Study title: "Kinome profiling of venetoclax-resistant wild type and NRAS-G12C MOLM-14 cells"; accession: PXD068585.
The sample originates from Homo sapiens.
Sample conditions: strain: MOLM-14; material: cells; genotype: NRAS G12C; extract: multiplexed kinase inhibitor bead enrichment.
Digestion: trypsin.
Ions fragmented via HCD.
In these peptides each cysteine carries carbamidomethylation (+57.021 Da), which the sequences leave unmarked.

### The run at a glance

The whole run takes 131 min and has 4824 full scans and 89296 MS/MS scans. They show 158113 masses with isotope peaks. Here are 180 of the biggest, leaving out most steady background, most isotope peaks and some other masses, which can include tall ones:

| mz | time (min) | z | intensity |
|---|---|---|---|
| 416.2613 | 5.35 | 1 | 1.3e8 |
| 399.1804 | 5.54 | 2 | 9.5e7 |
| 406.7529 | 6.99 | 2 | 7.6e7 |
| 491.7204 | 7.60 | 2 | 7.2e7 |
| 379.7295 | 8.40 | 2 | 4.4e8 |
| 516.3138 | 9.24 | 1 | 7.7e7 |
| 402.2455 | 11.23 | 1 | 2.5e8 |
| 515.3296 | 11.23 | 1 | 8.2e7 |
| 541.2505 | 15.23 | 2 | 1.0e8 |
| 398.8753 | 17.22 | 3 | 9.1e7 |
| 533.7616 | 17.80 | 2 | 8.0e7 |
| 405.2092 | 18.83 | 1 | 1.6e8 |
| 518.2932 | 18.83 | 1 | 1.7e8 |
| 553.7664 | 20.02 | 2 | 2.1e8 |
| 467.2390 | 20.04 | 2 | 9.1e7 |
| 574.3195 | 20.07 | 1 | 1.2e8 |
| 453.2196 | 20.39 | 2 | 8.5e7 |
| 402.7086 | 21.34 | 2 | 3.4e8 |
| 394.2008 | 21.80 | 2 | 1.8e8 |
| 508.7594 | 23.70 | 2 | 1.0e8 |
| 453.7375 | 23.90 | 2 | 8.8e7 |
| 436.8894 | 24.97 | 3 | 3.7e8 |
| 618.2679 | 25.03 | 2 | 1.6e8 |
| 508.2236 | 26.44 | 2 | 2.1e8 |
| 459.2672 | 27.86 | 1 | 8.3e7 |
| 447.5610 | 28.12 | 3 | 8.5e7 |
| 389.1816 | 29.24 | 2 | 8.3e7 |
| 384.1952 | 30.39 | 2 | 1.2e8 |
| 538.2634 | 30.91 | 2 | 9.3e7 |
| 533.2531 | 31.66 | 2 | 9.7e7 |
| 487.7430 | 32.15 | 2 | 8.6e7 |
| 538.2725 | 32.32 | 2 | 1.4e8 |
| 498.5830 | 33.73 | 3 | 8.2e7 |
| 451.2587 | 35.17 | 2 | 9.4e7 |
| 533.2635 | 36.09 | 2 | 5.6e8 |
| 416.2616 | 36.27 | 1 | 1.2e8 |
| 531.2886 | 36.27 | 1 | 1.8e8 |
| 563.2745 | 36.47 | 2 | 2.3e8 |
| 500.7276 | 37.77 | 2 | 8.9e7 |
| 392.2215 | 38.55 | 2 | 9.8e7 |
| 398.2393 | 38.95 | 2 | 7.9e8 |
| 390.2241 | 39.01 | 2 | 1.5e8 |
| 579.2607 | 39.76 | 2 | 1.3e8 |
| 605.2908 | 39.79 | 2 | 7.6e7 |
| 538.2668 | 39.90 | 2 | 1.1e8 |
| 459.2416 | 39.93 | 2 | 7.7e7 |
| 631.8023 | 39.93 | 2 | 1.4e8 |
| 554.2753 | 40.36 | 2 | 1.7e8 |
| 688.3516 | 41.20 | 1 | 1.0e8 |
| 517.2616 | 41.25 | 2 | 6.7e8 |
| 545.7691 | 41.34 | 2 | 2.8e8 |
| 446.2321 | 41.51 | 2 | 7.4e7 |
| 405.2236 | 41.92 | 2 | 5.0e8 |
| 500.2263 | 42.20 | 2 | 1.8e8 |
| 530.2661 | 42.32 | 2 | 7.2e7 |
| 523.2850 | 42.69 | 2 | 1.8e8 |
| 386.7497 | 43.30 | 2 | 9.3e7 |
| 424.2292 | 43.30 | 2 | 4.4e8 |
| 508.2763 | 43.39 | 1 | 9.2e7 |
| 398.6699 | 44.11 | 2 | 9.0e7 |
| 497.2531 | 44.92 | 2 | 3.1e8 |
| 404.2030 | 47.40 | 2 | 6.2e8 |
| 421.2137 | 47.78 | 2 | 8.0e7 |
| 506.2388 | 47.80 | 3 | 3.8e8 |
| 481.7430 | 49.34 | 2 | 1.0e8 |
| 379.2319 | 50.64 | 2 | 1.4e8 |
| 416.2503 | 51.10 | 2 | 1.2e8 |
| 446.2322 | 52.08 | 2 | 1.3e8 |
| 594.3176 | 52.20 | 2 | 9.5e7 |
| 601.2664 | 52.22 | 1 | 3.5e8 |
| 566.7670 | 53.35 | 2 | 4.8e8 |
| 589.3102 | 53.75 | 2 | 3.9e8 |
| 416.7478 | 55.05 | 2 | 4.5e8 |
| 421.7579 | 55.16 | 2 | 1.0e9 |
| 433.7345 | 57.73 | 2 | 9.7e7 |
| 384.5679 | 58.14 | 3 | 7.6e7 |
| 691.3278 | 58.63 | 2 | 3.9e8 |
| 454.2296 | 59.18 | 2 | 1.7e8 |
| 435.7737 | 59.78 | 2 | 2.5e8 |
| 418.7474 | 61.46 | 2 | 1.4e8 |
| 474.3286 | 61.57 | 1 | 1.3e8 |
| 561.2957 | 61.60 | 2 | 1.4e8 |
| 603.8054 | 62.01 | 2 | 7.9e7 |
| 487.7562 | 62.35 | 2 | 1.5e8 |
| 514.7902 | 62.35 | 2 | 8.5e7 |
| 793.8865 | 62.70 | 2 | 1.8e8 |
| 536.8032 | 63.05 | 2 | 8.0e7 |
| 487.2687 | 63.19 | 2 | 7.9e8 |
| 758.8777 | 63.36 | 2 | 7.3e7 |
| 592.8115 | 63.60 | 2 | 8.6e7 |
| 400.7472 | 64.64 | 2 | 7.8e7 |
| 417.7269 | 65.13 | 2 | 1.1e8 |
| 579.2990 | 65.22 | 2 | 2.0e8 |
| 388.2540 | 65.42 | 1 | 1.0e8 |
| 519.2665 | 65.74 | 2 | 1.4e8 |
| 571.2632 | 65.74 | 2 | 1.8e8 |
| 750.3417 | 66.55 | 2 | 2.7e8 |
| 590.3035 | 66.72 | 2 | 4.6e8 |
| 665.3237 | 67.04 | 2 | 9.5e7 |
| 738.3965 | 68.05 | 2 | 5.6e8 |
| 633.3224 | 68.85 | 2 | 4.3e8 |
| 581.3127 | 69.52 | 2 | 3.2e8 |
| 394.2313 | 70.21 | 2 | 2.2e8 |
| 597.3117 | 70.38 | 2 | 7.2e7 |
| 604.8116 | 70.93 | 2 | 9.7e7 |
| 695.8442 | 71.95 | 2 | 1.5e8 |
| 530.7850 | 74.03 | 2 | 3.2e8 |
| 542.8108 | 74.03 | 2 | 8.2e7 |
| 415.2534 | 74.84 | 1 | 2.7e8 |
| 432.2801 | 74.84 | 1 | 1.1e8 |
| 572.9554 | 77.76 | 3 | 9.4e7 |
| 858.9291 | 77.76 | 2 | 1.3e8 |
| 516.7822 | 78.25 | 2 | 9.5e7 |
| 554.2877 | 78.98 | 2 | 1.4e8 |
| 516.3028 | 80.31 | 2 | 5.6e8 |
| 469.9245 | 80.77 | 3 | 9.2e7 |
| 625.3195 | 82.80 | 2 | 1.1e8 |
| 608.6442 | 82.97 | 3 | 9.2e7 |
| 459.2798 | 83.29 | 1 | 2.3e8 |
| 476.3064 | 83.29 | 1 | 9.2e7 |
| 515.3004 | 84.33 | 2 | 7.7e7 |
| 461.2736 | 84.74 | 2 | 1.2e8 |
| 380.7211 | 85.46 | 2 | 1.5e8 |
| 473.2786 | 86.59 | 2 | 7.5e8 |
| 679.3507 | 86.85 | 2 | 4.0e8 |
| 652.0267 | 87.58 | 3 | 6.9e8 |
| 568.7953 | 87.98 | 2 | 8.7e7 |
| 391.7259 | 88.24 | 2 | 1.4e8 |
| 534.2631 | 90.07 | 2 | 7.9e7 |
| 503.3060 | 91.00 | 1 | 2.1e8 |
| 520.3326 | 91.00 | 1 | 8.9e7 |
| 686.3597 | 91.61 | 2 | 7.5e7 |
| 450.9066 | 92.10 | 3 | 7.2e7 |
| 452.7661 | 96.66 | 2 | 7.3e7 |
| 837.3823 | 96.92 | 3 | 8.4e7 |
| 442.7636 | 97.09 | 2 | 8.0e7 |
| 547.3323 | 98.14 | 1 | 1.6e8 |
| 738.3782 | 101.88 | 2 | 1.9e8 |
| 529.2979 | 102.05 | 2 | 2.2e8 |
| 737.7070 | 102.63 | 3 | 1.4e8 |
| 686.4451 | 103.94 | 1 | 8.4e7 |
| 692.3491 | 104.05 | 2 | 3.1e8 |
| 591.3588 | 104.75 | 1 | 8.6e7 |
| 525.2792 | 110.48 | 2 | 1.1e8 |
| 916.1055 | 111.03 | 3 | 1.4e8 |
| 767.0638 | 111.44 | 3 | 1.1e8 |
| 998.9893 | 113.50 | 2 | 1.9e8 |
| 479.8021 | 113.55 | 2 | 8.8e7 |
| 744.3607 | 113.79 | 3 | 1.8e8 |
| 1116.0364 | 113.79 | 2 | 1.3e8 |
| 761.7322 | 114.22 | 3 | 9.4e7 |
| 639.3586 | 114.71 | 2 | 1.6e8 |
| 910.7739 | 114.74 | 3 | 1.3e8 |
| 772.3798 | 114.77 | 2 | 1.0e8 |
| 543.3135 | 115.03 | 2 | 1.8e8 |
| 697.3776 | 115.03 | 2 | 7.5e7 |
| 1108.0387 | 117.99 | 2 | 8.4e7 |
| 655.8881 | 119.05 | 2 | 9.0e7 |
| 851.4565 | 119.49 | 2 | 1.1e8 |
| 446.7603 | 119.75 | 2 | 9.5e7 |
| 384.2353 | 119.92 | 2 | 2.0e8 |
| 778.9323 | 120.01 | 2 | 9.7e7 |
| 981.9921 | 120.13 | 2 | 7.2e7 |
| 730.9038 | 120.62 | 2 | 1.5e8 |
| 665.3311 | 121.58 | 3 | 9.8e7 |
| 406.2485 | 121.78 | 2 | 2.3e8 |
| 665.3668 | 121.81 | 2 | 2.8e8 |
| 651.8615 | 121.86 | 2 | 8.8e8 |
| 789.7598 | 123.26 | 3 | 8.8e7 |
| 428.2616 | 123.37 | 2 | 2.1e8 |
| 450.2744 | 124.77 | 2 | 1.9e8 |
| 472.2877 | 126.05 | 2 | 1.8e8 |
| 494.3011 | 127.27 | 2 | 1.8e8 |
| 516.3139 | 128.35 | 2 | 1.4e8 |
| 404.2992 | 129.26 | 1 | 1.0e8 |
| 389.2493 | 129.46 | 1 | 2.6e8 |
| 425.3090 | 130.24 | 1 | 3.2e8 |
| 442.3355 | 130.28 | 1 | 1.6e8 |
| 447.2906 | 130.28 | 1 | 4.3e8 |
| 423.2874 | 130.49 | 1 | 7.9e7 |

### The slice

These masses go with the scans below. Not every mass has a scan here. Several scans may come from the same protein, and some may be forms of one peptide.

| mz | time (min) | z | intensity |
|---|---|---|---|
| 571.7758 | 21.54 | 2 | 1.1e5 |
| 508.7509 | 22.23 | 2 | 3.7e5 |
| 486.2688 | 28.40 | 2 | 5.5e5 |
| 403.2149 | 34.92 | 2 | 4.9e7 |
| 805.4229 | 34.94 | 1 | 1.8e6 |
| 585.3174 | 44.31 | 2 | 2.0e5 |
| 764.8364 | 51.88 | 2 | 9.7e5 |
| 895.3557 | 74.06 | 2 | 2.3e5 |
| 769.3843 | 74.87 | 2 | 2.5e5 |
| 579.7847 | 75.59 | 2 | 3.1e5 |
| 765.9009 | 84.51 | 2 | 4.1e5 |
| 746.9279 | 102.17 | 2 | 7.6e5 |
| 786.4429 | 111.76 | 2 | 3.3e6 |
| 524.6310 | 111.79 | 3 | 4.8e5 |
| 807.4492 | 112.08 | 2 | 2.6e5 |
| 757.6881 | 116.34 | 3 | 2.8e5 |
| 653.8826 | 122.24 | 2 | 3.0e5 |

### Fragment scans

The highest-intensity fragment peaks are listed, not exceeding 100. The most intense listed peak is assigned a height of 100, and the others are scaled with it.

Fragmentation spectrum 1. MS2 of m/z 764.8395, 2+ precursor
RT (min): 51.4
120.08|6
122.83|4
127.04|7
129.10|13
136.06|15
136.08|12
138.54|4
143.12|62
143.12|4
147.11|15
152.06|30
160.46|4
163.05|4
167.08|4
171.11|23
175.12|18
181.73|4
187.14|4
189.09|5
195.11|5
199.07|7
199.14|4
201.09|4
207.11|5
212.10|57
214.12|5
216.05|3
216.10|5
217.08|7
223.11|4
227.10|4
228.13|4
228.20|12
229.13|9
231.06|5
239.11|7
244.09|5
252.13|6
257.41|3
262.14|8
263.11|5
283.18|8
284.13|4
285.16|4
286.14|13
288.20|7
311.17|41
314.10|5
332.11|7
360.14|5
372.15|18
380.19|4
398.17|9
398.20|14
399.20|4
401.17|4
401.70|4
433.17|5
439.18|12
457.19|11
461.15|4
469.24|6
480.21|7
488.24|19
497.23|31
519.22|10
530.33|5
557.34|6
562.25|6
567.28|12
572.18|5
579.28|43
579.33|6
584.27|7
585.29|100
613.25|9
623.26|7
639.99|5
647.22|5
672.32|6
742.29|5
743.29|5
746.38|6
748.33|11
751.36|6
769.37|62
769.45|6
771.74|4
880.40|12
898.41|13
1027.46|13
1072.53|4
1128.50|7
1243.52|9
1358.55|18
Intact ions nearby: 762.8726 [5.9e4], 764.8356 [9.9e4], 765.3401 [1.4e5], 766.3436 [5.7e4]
Hits:
#1 GLDDTEEPSPPEDK 0.99
Interpreted peaks: [(129.10, "y1-H2O"), (143.12, "a2"), (147.11, "y1"), (171.11, "b2"), (262.14, "y2"), (286.14, "b3"), (314.10, "int(DDT-H2O)"), (332.11, "int(DDT)"), (360.14, "int(TEE)"), (401.17, "b4"), (439.18, "int(PPED)"), (457.19, "int(TEEP)"), (461.15, "int(DDTE)"), (488.24, "y4"), (567.28, "y5-H2O"), (585.29, "y5"), (613.25, "b6-H2O"), (623.26, "int(PSPPED)"), (672.32, "y6"), (742.29, "b7-H2O"), (751.36, "y7-H2O"), (769.37, "y7"), (880.40, "y8-H2O"), (898.41, "y8"), (1027.46, "y9"), (1128.50, "y10"), (1243.52, "y11"), (1358.55, "y12")]

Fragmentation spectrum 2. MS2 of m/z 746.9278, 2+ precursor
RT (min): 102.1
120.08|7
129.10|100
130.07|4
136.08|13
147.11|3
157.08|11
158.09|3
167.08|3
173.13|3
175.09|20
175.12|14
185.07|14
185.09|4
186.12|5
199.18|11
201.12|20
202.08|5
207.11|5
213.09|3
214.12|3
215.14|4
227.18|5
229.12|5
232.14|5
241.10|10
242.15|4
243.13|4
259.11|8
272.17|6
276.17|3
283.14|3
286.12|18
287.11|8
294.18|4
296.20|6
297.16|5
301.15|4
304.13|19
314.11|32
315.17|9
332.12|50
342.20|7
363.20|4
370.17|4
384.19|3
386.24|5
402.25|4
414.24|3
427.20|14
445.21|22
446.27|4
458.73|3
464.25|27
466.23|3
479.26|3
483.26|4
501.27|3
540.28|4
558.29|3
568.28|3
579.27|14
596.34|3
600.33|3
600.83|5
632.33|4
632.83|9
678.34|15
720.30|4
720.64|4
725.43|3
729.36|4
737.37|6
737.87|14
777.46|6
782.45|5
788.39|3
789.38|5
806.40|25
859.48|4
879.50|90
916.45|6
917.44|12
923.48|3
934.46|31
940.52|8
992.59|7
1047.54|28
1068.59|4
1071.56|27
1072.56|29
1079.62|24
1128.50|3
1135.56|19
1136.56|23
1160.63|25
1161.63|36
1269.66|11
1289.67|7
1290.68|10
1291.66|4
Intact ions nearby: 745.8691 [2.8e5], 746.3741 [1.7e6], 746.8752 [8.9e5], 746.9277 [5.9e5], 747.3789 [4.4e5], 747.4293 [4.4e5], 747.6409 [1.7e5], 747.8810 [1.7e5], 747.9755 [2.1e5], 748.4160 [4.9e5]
Hits:
#1 LSNVSLPGPGLSVPR 0.99
Interpreted peaks: [(158.09, "y1-NH3"), (173.13, "a2"), (175.12, "y1"), (201.12, "b2"), (272.17, "y2"), (297.16, "b3-H2O"), (315.17, "b3"), (386.24, "a4"), (414.24, "b4"), (483.26, "b5-H2O"), (501.27, "b5"), (596.34, "b6-H2O"), (725.43, "y7"), (782.45, "y8"), (879.50, "y9"), (992.59, "y10"), (1079.62, "y11")]

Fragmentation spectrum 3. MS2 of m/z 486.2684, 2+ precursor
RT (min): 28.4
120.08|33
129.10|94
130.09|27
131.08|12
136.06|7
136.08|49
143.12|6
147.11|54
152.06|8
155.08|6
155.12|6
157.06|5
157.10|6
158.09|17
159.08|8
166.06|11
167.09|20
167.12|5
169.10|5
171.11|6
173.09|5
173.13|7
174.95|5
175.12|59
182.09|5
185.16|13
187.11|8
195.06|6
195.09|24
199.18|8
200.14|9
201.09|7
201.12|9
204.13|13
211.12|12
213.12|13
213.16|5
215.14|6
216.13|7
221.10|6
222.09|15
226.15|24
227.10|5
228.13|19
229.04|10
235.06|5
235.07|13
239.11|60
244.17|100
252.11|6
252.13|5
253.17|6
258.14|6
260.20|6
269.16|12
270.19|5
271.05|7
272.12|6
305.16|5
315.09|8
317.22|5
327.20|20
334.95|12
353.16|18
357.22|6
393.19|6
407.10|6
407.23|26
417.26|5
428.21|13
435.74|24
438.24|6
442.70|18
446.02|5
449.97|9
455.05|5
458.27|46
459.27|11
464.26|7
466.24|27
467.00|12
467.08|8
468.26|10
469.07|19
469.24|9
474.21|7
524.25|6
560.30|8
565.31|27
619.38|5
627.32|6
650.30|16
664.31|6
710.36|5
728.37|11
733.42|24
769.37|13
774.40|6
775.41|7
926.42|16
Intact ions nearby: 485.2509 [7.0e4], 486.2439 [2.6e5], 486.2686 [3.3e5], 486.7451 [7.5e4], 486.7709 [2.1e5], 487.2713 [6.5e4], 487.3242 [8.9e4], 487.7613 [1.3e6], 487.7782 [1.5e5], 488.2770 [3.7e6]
Hits:
#1 THNLVYPK 0.99
Interpreted peaks: [(129.10, "y1-H2O"), (130.09, "y1-NH3"), (136.08, "immonium Y"), (147.11, "y1"), (211.12, "a2"), (221.10, "b2-H2O"), (226.15, "y2-H2O"), (239.11, "b2"), (244.17, "y2"), (327.20, "int(NLV)"), (353.16, "b3"), (407.23, "y3"), (435.74, "y7++"), (438.24, "a4"), (464.26, "int(HNLV)"), (466.24, "b4"), (565.31, "b5"), (619.38, "y5"), (710.36, "b6-H2O"), (728.37, "b6"), (733.42, "y6")]

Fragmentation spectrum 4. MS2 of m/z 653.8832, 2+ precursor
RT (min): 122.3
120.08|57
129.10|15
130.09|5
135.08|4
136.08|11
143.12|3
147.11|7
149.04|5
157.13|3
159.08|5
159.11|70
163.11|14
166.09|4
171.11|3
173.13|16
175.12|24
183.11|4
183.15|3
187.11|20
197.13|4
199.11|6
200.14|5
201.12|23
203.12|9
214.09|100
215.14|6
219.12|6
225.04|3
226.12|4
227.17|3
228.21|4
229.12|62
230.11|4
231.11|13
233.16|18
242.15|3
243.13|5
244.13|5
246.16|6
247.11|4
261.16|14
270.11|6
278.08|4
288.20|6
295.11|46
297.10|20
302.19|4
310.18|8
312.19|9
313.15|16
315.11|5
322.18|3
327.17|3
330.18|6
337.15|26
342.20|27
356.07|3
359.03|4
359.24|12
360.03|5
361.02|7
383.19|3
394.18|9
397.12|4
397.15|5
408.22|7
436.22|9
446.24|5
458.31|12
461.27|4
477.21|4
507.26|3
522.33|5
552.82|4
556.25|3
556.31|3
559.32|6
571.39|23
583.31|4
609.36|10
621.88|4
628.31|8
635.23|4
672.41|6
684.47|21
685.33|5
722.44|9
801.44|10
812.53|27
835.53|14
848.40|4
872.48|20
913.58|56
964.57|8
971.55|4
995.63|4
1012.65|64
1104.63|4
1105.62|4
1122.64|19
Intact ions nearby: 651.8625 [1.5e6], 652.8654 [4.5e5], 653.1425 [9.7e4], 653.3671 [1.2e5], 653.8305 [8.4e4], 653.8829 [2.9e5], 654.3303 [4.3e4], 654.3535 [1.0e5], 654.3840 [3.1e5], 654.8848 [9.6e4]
Hits:
#1 FM[Oxidation]VTQILVALR 0.99
Interpreted peaks: [(120.08, "immonium F"), (175.12, "y1"), (231.11, "b2-CH4SO"), (288.20, "y2"), (295.11, "b2"), (330.18, "b3-CH4SO"), (359.24, "y3"), (394.18, "b3"), (458.31, "y4"), (477.21, "b4-H2O"), (571.39, "y5"), (621.88, "prec-CH4SO++"), (684.47, "y6"), (812.53, "y7"), (913.58, "y8"), (995.63, "y9-NH3"), (1012.65, "y9")]

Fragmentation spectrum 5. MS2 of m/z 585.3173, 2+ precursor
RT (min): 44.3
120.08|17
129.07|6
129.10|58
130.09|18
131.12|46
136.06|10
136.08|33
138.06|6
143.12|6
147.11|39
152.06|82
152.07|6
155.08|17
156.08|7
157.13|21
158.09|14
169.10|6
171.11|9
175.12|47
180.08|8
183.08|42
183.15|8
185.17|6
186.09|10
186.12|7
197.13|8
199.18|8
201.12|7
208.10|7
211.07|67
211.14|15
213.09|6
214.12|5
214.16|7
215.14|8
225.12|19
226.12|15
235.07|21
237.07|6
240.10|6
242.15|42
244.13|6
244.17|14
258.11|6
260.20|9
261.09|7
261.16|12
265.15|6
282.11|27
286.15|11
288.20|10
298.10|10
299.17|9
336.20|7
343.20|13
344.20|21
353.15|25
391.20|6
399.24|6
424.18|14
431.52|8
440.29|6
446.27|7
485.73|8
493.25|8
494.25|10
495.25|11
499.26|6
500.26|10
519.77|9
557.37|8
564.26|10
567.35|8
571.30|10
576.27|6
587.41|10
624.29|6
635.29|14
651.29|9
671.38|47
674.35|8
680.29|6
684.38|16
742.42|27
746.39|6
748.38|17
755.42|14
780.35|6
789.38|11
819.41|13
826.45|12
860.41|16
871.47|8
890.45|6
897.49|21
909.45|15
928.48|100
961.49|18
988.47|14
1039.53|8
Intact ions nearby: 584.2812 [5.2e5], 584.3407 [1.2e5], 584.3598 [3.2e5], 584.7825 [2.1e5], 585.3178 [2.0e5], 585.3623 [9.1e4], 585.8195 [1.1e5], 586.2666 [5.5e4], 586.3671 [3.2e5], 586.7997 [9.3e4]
Hits:
#1 LQGEAPQSALR 0.99
Interpreted peaks: [(158.09, "y1-NH3"), (175.12, "y1"), (214.16, "a2"), (225.12, "b2-NH3"), (240.10, "int(GEA-H2O)"), (242.15, "b2"), (258.11, "int(GEA)"), (288.20, "y2"), (299.17, "b3"), (336.20, "y6++"), (446.27, "y4"), (519.77, "y10-H2O++"), (671.38, "y6"), (742.42, "y7"), (871.47, "y8"), (928.48, "y9"), (1039.53, "y10-NH3")]

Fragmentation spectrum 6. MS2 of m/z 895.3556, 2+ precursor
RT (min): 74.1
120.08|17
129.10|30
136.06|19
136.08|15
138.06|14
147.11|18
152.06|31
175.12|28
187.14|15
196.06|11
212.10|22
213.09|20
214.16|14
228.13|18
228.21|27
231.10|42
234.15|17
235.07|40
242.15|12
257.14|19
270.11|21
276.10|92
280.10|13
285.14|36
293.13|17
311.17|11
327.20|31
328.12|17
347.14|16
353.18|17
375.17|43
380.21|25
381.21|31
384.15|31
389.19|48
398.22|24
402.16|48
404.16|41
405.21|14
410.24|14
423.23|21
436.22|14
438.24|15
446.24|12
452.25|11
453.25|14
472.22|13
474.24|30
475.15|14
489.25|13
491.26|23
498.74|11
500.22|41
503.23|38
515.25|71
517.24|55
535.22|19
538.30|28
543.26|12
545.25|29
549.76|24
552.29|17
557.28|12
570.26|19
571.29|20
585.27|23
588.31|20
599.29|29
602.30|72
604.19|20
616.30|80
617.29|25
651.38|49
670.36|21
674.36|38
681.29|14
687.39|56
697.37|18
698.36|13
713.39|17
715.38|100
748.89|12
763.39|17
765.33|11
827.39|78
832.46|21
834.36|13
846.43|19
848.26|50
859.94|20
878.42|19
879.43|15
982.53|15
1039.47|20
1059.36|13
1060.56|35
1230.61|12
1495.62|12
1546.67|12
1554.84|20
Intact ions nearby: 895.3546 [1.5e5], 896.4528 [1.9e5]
Hits:
#1 HFIM[Oxidation]APNPDDM[Oxidation]EEDP 0.99
Interpreted peaks: [(120.08, "immonium F"), (213.09, "y2-H2O"), (231.10, "y2"), (257.14, "a2"), (285.14, "b2"), (380.21, "b3-H2O"), (398.22, "b3"), (545.25, "b4"), (552.29, "b5-CH4SO"), (763.39, "b7-CH4SO"), (827.39, "b7"), (848.26, "y7-H2O"), (1039.47, "b9"), (1059.36, "y9-H2O"), (1495.62, "b13-CH4SO")]

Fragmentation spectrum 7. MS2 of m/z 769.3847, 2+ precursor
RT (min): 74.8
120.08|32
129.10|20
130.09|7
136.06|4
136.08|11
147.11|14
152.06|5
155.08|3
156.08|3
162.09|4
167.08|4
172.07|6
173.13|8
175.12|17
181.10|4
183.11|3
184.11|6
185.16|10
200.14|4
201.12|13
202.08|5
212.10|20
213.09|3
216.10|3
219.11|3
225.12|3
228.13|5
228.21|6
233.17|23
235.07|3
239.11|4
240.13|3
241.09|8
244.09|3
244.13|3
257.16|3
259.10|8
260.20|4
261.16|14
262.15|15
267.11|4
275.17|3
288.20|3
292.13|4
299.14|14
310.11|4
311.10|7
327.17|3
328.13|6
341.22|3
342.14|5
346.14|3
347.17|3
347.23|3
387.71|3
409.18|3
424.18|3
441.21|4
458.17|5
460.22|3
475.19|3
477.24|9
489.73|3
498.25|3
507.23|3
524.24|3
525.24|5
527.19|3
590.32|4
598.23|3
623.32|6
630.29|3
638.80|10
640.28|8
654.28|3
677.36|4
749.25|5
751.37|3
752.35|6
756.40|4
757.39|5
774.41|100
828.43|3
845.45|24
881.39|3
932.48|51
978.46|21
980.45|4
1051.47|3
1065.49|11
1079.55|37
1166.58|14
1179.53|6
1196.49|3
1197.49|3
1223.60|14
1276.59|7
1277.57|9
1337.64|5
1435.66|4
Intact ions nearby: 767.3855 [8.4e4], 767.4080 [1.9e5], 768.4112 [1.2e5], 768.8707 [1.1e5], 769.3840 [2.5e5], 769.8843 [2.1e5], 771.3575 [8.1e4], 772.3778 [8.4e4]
Hits:
#1 LSNGSFSAPSLTNSR 0.99
Interpreted peaks: [(120.08, "immonium F"), (172.07, "int(NG)"), (173.13, "a2"), (175.12, "y1"), (183.11, "b2-H2O"), (201.12, "b2"), (202.08, "int(SN)"), (216.10, "int(TN)"), (241.09, "int(SNG-H2O)"), (259.10, "int(SNG)"), (262.15, "y2"), (292.13, "int(GSF)"), (346.14, "int(SNGS)"), (387.71, "y7++"), (441.21, "b5-H2O"), (460.22, "y4-NH3"), (477.24, "y4"), (590.32, "y5"), (677.36, "y6"), (756.40, "y7-H2O"), (757.39, "y7-NH3"), (774.41, "y7"), (828.43, "y8-NH3"), (845.45, "y8"), (932.48, "y9"), (1079.55, "y10"), (1166.58, "y11"), (1223.60, "y12"), (1337.64, "y13")]

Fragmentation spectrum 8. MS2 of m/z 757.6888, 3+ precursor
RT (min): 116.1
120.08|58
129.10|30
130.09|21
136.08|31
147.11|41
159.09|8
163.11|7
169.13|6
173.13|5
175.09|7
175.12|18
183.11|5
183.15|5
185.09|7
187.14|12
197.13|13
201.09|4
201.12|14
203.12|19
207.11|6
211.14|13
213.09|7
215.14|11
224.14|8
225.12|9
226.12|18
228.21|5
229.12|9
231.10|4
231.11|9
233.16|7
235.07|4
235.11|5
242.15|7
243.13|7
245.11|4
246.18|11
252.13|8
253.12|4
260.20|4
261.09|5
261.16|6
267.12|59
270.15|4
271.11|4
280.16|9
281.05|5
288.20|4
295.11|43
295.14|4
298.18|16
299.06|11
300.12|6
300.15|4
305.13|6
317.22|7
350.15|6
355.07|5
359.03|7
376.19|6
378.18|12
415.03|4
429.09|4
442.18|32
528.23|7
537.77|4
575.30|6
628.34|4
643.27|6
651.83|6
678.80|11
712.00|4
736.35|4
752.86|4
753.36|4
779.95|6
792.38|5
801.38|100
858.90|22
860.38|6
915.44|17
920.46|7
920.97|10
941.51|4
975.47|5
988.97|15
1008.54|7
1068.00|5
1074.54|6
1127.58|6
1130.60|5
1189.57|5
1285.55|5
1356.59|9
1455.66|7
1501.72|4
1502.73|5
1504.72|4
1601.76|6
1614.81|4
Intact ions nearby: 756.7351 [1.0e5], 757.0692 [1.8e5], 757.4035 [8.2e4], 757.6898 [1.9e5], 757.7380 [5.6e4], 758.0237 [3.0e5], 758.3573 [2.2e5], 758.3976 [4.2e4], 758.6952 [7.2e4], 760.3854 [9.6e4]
Hits:
#1 M[Oxidation]FFLDPSDLDVERDEEAVK 0.99
Interpreted peaks: [(120.08, "immonium F"), (129.10, "y1-H2O"), (130.09, "y1-NH3"), (147.11, "y1"), (185.09, "int(PS)"), (201.09, "int(EA)"), (201.12, "int(LD-CO)"), (213.09, "int(DP)"), (229.12, "int(LD)"), (231.11, "b2-CH4SO"), (233.16, "int(FL-CO)"), (246.18, "y2"), (261.16, "int(FL)"), (267.12, "a2"), (295.11, "b2"), (295.14, "int(FF)"), (300.12, "int(DPS)"), (300.15, "int(EAV)"), (317.22, "y3"), (376.19, "int(FLD)"), (378.18, "b3-CH4SO"), (442.18, "b3"), (528.23, "int(PSDLD)"), (537.77, "y9++"), (575.30, "y5"), (651.83, "y11++"), (736.35, "prec-CH4SO+++"), (752.86, "y13++"), (753.36, "y13++ isotope"), (792.38, "y14-H2O++"), (801.38, "y14++"), (858.90, "y15++"), (915.44, "y16++"), (975.47, "y8"), (988.97, "y17++"), (1074.54, "y9"), (1189.57, "y10"), (1504.72, "y13"), (1601.76, "y14")]

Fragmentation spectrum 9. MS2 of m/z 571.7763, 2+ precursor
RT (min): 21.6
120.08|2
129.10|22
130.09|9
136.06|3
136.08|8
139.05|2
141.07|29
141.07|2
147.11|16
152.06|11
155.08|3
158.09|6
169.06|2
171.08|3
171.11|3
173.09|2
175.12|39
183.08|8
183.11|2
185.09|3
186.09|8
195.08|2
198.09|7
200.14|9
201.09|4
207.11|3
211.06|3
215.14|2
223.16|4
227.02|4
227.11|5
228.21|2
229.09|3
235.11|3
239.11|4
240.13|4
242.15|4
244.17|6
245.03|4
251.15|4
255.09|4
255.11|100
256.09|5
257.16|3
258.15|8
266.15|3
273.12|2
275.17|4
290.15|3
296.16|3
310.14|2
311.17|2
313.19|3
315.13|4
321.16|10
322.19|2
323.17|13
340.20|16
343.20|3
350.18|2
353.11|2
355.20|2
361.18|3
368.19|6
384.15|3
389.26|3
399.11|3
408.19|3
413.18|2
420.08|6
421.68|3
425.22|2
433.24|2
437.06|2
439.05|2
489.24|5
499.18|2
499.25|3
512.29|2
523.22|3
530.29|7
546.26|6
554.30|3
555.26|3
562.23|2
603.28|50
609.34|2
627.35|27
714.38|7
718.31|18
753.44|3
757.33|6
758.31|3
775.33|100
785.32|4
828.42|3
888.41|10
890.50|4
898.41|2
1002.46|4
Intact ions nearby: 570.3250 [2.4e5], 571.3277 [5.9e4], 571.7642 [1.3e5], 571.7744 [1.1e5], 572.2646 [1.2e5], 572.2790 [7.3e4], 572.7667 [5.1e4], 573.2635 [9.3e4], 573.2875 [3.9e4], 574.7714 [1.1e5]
Hits:
#1 [Acetyl]-SANNSPPSAQK 0.90
Interpreted peaks: [(129.10, "y1-H2O"), (130.09, "y1-NH3"), (147.11, "y1"), (173.09, "a2"), (183.08, "b2-H2O"), (201.09, "b2"), (257.16, "y2-H2O"), (258.15, "y2-NH3"), (275.17, "y2"), (315.13, "b3"), (433.24, "y4"), (499.18, "b5-NH3"), (512.29, "y5-H2O"), (530.29, "y5"), (609.34, "y6-H2O"), (627.35, "y6"), (714.38, "y7"), (828.42, "y8")]

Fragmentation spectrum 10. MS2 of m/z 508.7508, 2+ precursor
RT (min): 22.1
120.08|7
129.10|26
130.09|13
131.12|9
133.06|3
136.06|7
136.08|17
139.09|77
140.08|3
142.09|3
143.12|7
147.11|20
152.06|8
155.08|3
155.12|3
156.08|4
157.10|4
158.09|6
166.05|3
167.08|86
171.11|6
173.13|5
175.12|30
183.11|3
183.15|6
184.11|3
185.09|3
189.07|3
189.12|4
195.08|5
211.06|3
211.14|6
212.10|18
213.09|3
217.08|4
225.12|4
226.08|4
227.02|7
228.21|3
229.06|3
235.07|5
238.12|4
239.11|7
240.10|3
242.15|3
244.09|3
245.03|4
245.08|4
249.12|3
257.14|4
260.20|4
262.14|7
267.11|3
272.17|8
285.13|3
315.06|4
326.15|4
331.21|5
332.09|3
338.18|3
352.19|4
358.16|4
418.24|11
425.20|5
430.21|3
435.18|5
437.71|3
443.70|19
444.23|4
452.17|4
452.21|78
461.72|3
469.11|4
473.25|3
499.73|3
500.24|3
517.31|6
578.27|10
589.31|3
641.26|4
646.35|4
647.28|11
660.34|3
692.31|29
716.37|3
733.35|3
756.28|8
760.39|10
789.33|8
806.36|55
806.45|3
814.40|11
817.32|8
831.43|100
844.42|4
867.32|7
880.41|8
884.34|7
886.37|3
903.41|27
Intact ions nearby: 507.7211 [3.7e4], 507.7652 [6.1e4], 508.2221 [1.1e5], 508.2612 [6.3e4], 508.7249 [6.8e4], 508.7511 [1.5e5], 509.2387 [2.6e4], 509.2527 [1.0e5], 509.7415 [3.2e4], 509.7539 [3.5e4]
Hits:
#1 IPNNCSGVR 0.99
Interpreted peaks: [(158.09, "y1-NH3"), (175.12, "y1"), (183.15, "a2"), (211.14, "b2"), (326.15, "int(PNN)"), (331.21, "y3"), (418.24, "y4"), (443.70, "y8-NH3++"), (452.21, "y8++"), (500.24, "prec-NH3++"), (578.27, "y5"), (692.31, "y6"), (789.33, "y7-NH3"), (806.36, "y7"), (903.41, "y8")]

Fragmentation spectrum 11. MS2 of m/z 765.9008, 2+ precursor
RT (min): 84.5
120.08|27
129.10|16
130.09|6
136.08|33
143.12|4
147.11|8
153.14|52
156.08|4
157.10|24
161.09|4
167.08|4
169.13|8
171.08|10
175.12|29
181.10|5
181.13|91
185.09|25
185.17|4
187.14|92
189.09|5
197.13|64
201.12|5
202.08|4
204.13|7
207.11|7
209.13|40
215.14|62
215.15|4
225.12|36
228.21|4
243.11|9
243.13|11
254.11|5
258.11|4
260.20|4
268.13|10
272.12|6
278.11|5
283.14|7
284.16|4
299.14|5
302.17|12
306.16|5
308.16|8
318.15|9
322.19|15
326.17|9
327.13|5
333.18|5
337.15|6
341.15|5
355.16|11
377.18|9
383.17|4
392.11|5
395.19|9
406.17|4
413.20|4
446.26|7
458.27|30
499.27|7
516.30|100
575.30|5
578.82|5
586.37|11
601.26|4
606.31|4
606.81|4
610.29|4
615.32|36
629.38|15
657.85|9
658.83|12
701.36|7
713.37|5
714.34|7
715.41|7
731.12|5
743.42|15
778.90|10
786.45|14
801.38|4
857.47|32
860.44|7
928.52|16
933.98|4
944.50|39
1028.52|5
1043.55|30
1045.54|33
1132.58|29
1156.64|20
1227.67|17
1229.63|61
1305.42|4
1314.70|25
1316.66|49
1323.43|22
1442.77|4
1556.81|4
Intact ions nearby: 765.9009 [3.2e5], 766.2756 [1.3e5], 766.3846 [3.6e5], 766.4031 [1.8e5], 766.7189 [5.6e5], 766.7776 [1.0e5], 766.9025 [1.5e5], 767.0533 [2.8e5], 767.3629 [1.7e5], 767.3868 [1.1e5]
Hits:
#1 TISPSTSNNIPLMR 0.99
Interpreted peaks: [(157.10, "int(SP-CO)"), (161.09, "int(ST-CO)"), (167.08, "int(SP-H2O)"), (171.08, "int(ST-H2O)"), (175.12, "y1"), (185.09, "int(SP)"), (187.14, "a2"), (189.09, "int(ST)"), (197.13, "b2-H2O"), (201.12, "int(IS)"), (202.08, "int(SN)"), (215.14, "b2"), (254.11, "int(SPS-H2O)"), (272.12, "int(SPS)"), (284.16, "b3-H2O"), (302.17, "b3"), (306.16, "y2"), (499.27, "y4-NH3"), (516.30, "y4"), (601.26, "int(PSTSNN)"), (606.31, "y11-H2O++"), (606.81, "y11-NH3++"), (615.32, "y11++"), (629.38, "y5"), (658.83, "y12++"), (743.42, "y6"), (857.47, "y7"), (944.50, "y8"), (1028.52, "y9-NH3"), (1045.54, "y9"), (1132.58, "y10"), (1229.63, "y11"), (1316.66, "y12")]

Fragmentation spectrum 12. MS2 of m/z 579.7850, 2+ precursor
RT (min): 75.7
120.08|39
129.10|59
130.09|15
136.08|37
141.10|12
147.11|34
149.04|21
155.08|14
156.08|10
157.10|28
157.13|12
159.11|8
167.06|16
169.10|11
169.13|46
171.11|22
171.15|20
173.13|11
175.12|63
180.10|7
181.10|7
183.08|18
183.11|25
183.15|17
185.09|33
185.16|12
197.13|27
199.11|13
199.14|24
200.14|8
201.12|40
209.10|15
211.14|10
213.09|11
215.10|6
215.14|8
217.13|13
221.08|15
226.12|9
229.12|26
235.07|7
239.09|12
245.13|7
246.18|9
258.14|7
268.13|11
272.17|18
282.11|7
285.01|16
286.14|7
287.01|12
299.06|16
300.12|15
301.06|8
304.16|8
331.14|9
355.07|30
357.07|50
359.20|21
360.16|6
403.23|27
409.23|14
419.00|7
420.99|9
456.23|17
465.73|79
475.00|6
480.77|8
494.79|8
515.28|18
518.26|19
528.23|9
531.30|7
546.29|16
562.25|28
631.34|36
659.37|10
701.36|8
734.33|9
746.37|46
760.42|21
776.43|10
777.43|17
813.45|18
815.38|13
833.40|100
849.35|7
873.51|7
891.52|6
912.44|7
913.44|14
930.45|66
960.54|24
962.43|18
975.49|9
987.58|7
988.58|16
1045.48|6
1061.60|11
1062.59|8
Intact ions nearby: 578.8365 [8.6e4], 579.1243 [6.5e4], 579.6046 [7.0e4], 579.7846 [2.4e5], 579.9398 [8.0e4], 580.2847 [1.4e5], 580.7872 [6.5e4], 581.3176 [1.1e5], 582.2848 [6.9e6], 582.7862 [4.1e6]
Hits:
#1 LDPSDLDVER 0.99
Interpreted peaks: [(175.12, "y1"), (201.12, "a2"), (229.12, "b2"), (282.11, "int(DPS-H2O)"), (300.12, "int(DPS)"), (304.16, "y2"), (403.23, "y3"), (465.73, "y8++"), (518.26, "y4"), (528.23, "b5"), (631.34, "y5"), (746.37, "y6"), (815.38, "y7-H2O"), (833.40, "y7"), (912.44, "y8-H2O"), (930.45, "y8"), (1045.48, "y9")]

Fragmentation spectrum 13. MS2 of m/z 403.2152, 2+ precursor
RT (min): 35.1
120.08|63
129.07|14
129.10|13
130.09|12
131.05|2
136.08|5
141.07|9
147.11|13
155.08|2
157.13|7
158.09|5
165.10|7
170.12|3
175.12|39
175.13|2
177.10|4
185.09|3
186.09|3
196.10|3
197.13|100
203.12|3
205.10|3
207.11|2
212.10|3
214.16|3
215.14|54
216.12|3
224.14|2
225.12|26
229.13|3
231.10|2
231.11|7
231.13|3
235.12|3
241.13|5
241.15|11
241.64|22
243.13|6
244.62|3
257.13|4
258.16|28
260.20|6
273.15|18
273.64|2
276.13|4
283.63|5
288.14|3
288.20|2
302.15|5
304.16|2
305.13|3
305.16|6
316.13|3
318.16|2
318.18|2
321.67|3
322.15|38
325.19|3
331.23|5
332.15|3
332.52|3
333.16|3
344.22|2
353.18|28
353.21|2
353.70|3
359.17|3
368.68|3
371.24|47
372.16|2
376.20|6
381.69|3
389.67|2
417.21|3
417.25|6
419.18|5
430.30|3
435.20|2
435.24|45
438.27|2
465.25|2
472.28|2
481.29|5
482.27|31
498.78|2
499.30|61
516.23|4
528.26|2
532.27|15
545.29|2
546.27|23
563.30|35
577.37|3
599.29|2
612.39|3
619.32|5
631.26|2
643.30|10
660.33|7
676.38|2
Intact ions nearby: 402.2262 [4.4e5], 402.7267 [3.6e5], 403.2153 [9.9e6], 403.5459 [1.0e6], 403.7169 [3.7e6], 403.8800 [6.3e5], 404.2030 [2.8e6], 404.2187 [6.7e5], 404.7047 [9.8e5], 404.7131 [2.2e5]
Hits:
#1 EIGALM[Oxidation]R 0.99
Interpreted peaks: [(158.09, "y1-NH3"), (175.12, "y1"), (215.14, "a2"), (225.12, "b2-H2O"), (243.13, "b2"), (258.16, "y2-CH4SO"), (273.64, "y5-NH3++"), (305.13, "y2-NH3"), (322.15, "y2"), (353.18, "b4-H2O"), (371.24, "y3-CH4SO"), (435.24, "y3"), (499.30, "y5-CH4SO"), (546.27, "y5-NH3"), (563.30, "y5"), (612.39, "y6-CH4SO"), (676.38, "y6")]

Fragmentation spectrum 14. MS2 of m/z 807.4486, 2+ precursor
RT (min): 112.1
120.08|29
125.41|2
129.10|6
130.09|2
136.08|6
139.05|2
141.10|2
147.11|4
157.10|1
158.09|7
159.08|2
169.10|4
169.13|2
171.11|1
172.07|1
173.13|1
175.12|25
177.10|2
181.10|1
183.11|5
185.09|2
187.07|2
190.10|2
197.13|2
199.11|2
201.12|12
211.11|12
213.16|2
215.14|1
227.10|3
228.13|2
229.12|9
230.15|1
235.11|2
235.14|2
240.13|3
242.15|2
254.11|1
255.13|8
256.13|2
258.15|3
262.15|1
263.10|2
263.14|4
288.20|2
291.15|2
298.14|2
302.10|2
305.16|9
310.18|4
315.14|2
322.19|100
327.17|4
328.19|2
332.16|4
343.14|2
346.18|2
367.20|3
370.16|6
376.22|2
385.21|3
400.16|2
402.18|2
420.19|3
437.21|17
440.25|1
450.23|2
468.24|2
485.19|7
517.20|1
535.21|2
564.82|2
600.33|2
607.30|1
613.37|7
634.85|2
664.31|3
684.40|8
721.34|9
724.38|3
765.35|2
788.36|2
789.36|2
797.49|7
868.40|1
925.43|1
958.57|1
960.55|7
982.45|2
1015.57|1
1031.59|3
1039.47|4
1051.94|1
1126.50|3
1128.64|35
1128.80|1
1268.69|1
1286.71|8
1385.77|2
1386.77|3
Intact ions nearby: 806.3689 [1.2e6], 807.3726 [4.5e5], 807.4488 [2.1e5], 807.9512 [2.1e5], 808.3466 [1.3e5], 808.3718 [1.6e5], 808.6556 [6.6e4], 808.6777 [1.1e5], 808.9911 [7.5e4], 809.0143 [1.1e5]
Hits:
#1 [Acetyl]-SVVGTPAYLAPEVLR 0.80
Interpreted peaks: [(136.08, "immonium Y"), (158.09, "y1-NH3"), (175.12, "y1"), (201.12, "a2"), (211.11, "b2-H2O"), (229.12, "b2"), (240.13, "int(VGT-H2O)"), (256.13, "int(GTP)"), (258.15, "int(VGT)"), (288.20, "y2"), (298.14, "int(APE)"), (310.18, "b3-H2O"), (327.17, "int(GTPA)"), (328.19, "b3"), (332.16, "int(PAY)"), (367.20, "b4-H2O"), (385.21, "b4"), (468.24, "b5-H2O"), (564.82, "y10++"), (613.37, "y5"), (634.85, "y12-H2O++"), (684.40, "y6"), (797.49, "y7"), (960.55, "y8"), (1031.59, "y9"), (1128.64, "y10"), (1268.69, "y12-H2O"), (1286.71, "y12"), (1385.77, "y13"), (1386.77, "y13 isotope")]

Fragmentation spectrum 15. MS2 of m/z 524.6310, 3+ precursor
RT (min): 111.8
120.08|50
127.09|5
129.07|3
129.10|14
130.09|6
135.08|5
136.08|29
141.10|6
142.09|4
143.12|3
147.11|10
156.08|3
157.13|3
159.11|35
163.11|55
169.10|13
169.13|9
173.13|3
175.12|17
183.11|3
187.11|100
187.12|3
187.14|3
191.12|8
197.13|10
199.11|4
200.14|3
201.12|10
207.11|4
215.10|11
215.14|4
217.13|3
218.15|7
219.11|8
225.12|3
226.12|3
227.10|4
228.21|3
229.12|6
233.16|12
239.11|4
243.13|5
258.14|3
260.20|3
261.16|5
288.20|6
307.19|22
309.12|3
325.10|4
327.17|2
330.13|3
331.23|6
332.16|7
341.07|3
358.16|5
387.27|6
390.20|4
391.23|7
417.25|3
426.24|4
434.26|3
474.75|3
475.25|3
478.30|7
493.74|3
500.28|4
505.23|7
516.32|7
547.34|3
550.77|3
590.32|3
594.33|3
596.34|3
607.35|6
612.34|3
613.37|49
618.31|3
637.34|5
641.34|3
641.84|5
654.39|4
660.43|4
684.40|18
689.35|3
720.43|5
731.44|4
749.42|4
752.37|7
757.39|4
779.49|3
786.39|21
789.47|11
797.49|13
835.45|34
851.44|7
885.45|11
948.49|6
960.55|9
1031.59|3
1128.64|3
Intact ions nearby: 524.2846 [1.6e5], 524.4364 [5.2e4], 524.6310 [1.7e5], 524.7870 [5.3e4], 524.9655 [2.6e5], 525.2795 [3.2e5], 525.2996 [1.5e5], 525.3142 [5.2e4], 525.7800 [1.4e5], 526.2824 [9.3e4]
Hits:
#1 SVVGTPAYLAPEVLR 0.99
Interpreted peaks: [(136.08, "immonium Y"), (159.11, "a2"), (169.10, "b2-H2O"), (175.12, "y1"), (187.11, "b2"), (258.14, "int(VGT)"), (288.20, "y2"), (307.19, "y5++"), (327.17, "int(GTPA)"), (332.16, "int(PAY)"), (387.27, "y3"), (426.24, "b5-H2O"), (516.32, "y4"), (594.33, "b7-H2O"), (596.34, "y5-NH3"), (612.34, "b7"), (613.37, "y5"), (684.40, "y6"), (757.39, "b8-H2O"), (797.49, "y7"), (960.55, "y8"), (1031.59, "y9"), (1128.64, "y10")]
Apparently also in the isolation window: DVDLEFLAK (2+), giving y1 147.11, b2 215.10, y2 218.15, b3 330.13, y3 331.23, y4 478.30, y5 607.35, y6 720.43, y7 835.45

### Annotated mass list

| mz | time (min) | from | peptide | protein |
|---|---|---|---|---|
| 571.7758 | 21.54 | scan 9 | [Acetyl]-SANNSPPSAQK | PRKD3 |
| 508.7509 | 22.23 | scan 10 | IPNNCSGVR | PRKD3 (or a close relative) |
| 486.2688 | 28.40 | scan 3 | THNLVYPK | PRKD3 |
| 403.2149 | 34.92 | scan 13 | EIGALM[Oxidation]R | TRIOBP |
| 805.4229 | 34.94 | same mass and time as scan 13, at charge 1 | EIGALM[Oxidation]R | TRIOBP |
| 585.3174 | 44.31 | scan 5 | LQGEAPQSALR | TRIOBP |
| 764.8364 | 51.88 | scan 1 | GLDDTEEPSPPEDK | PRKD3 |
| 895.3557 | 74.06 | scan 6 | HFIM[Oxidation]APNPDDM[Oxidation]EEDP | PRKD3 |
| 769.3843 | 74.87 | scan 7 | LSNGSFSAPSLTNSR | PRKD3 |
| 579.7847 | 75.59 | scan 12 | LDPSDLDVER | PRKD3 |
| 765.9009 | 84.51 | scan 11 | TISPSTSNNIPLMR | PRKD3 (or a close relative) |
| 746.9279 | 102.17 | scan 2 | LSNVSLPGPGLSVPR | PRKD3 |
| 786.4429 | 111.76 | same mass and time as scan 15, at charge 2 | SVVGTPAYLAPEVLR | PRKD3 (or a close relative) |
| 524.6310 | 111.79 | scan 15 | SVVGTPAYLAPEVLR | PRKD3 (or a close relative) |
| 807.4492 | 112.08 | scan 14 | [Acetyl]-SVVGTPAYLAPEVLR (uncertain) | PRKD3 (or a close relative), if the peptide is right |
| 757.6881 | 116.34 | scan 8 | M[Oxidation]FFLDPSDLDVERDEEAVK | PRKD3 |
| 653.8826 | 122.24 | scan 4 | FM[Oxidation]VTQILVALR | PRKD3 |

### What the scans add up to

- Scans 1, 2, 3, 4, 6, 7, 8, 9, 10, 11, 12 and 15: 12 peptides of Serine/threonine-protein kinase D3 (PRKD3, O94806). These scans cover residues 2-12, 40-54, 200-208, 212-226, 356-402, 678-688, 735-749 and 868-890 of its 890 residues. 3 of the peptides could also come from a close relative. Scan 14 may belong here too.
- Scans 5 and 13: 2 peptides of TRIO and F-actin-binding protein (TRIOBP, Q9H2D6). These scans cover residues 2084-2094 and 2215-2221 of its 2365 residues.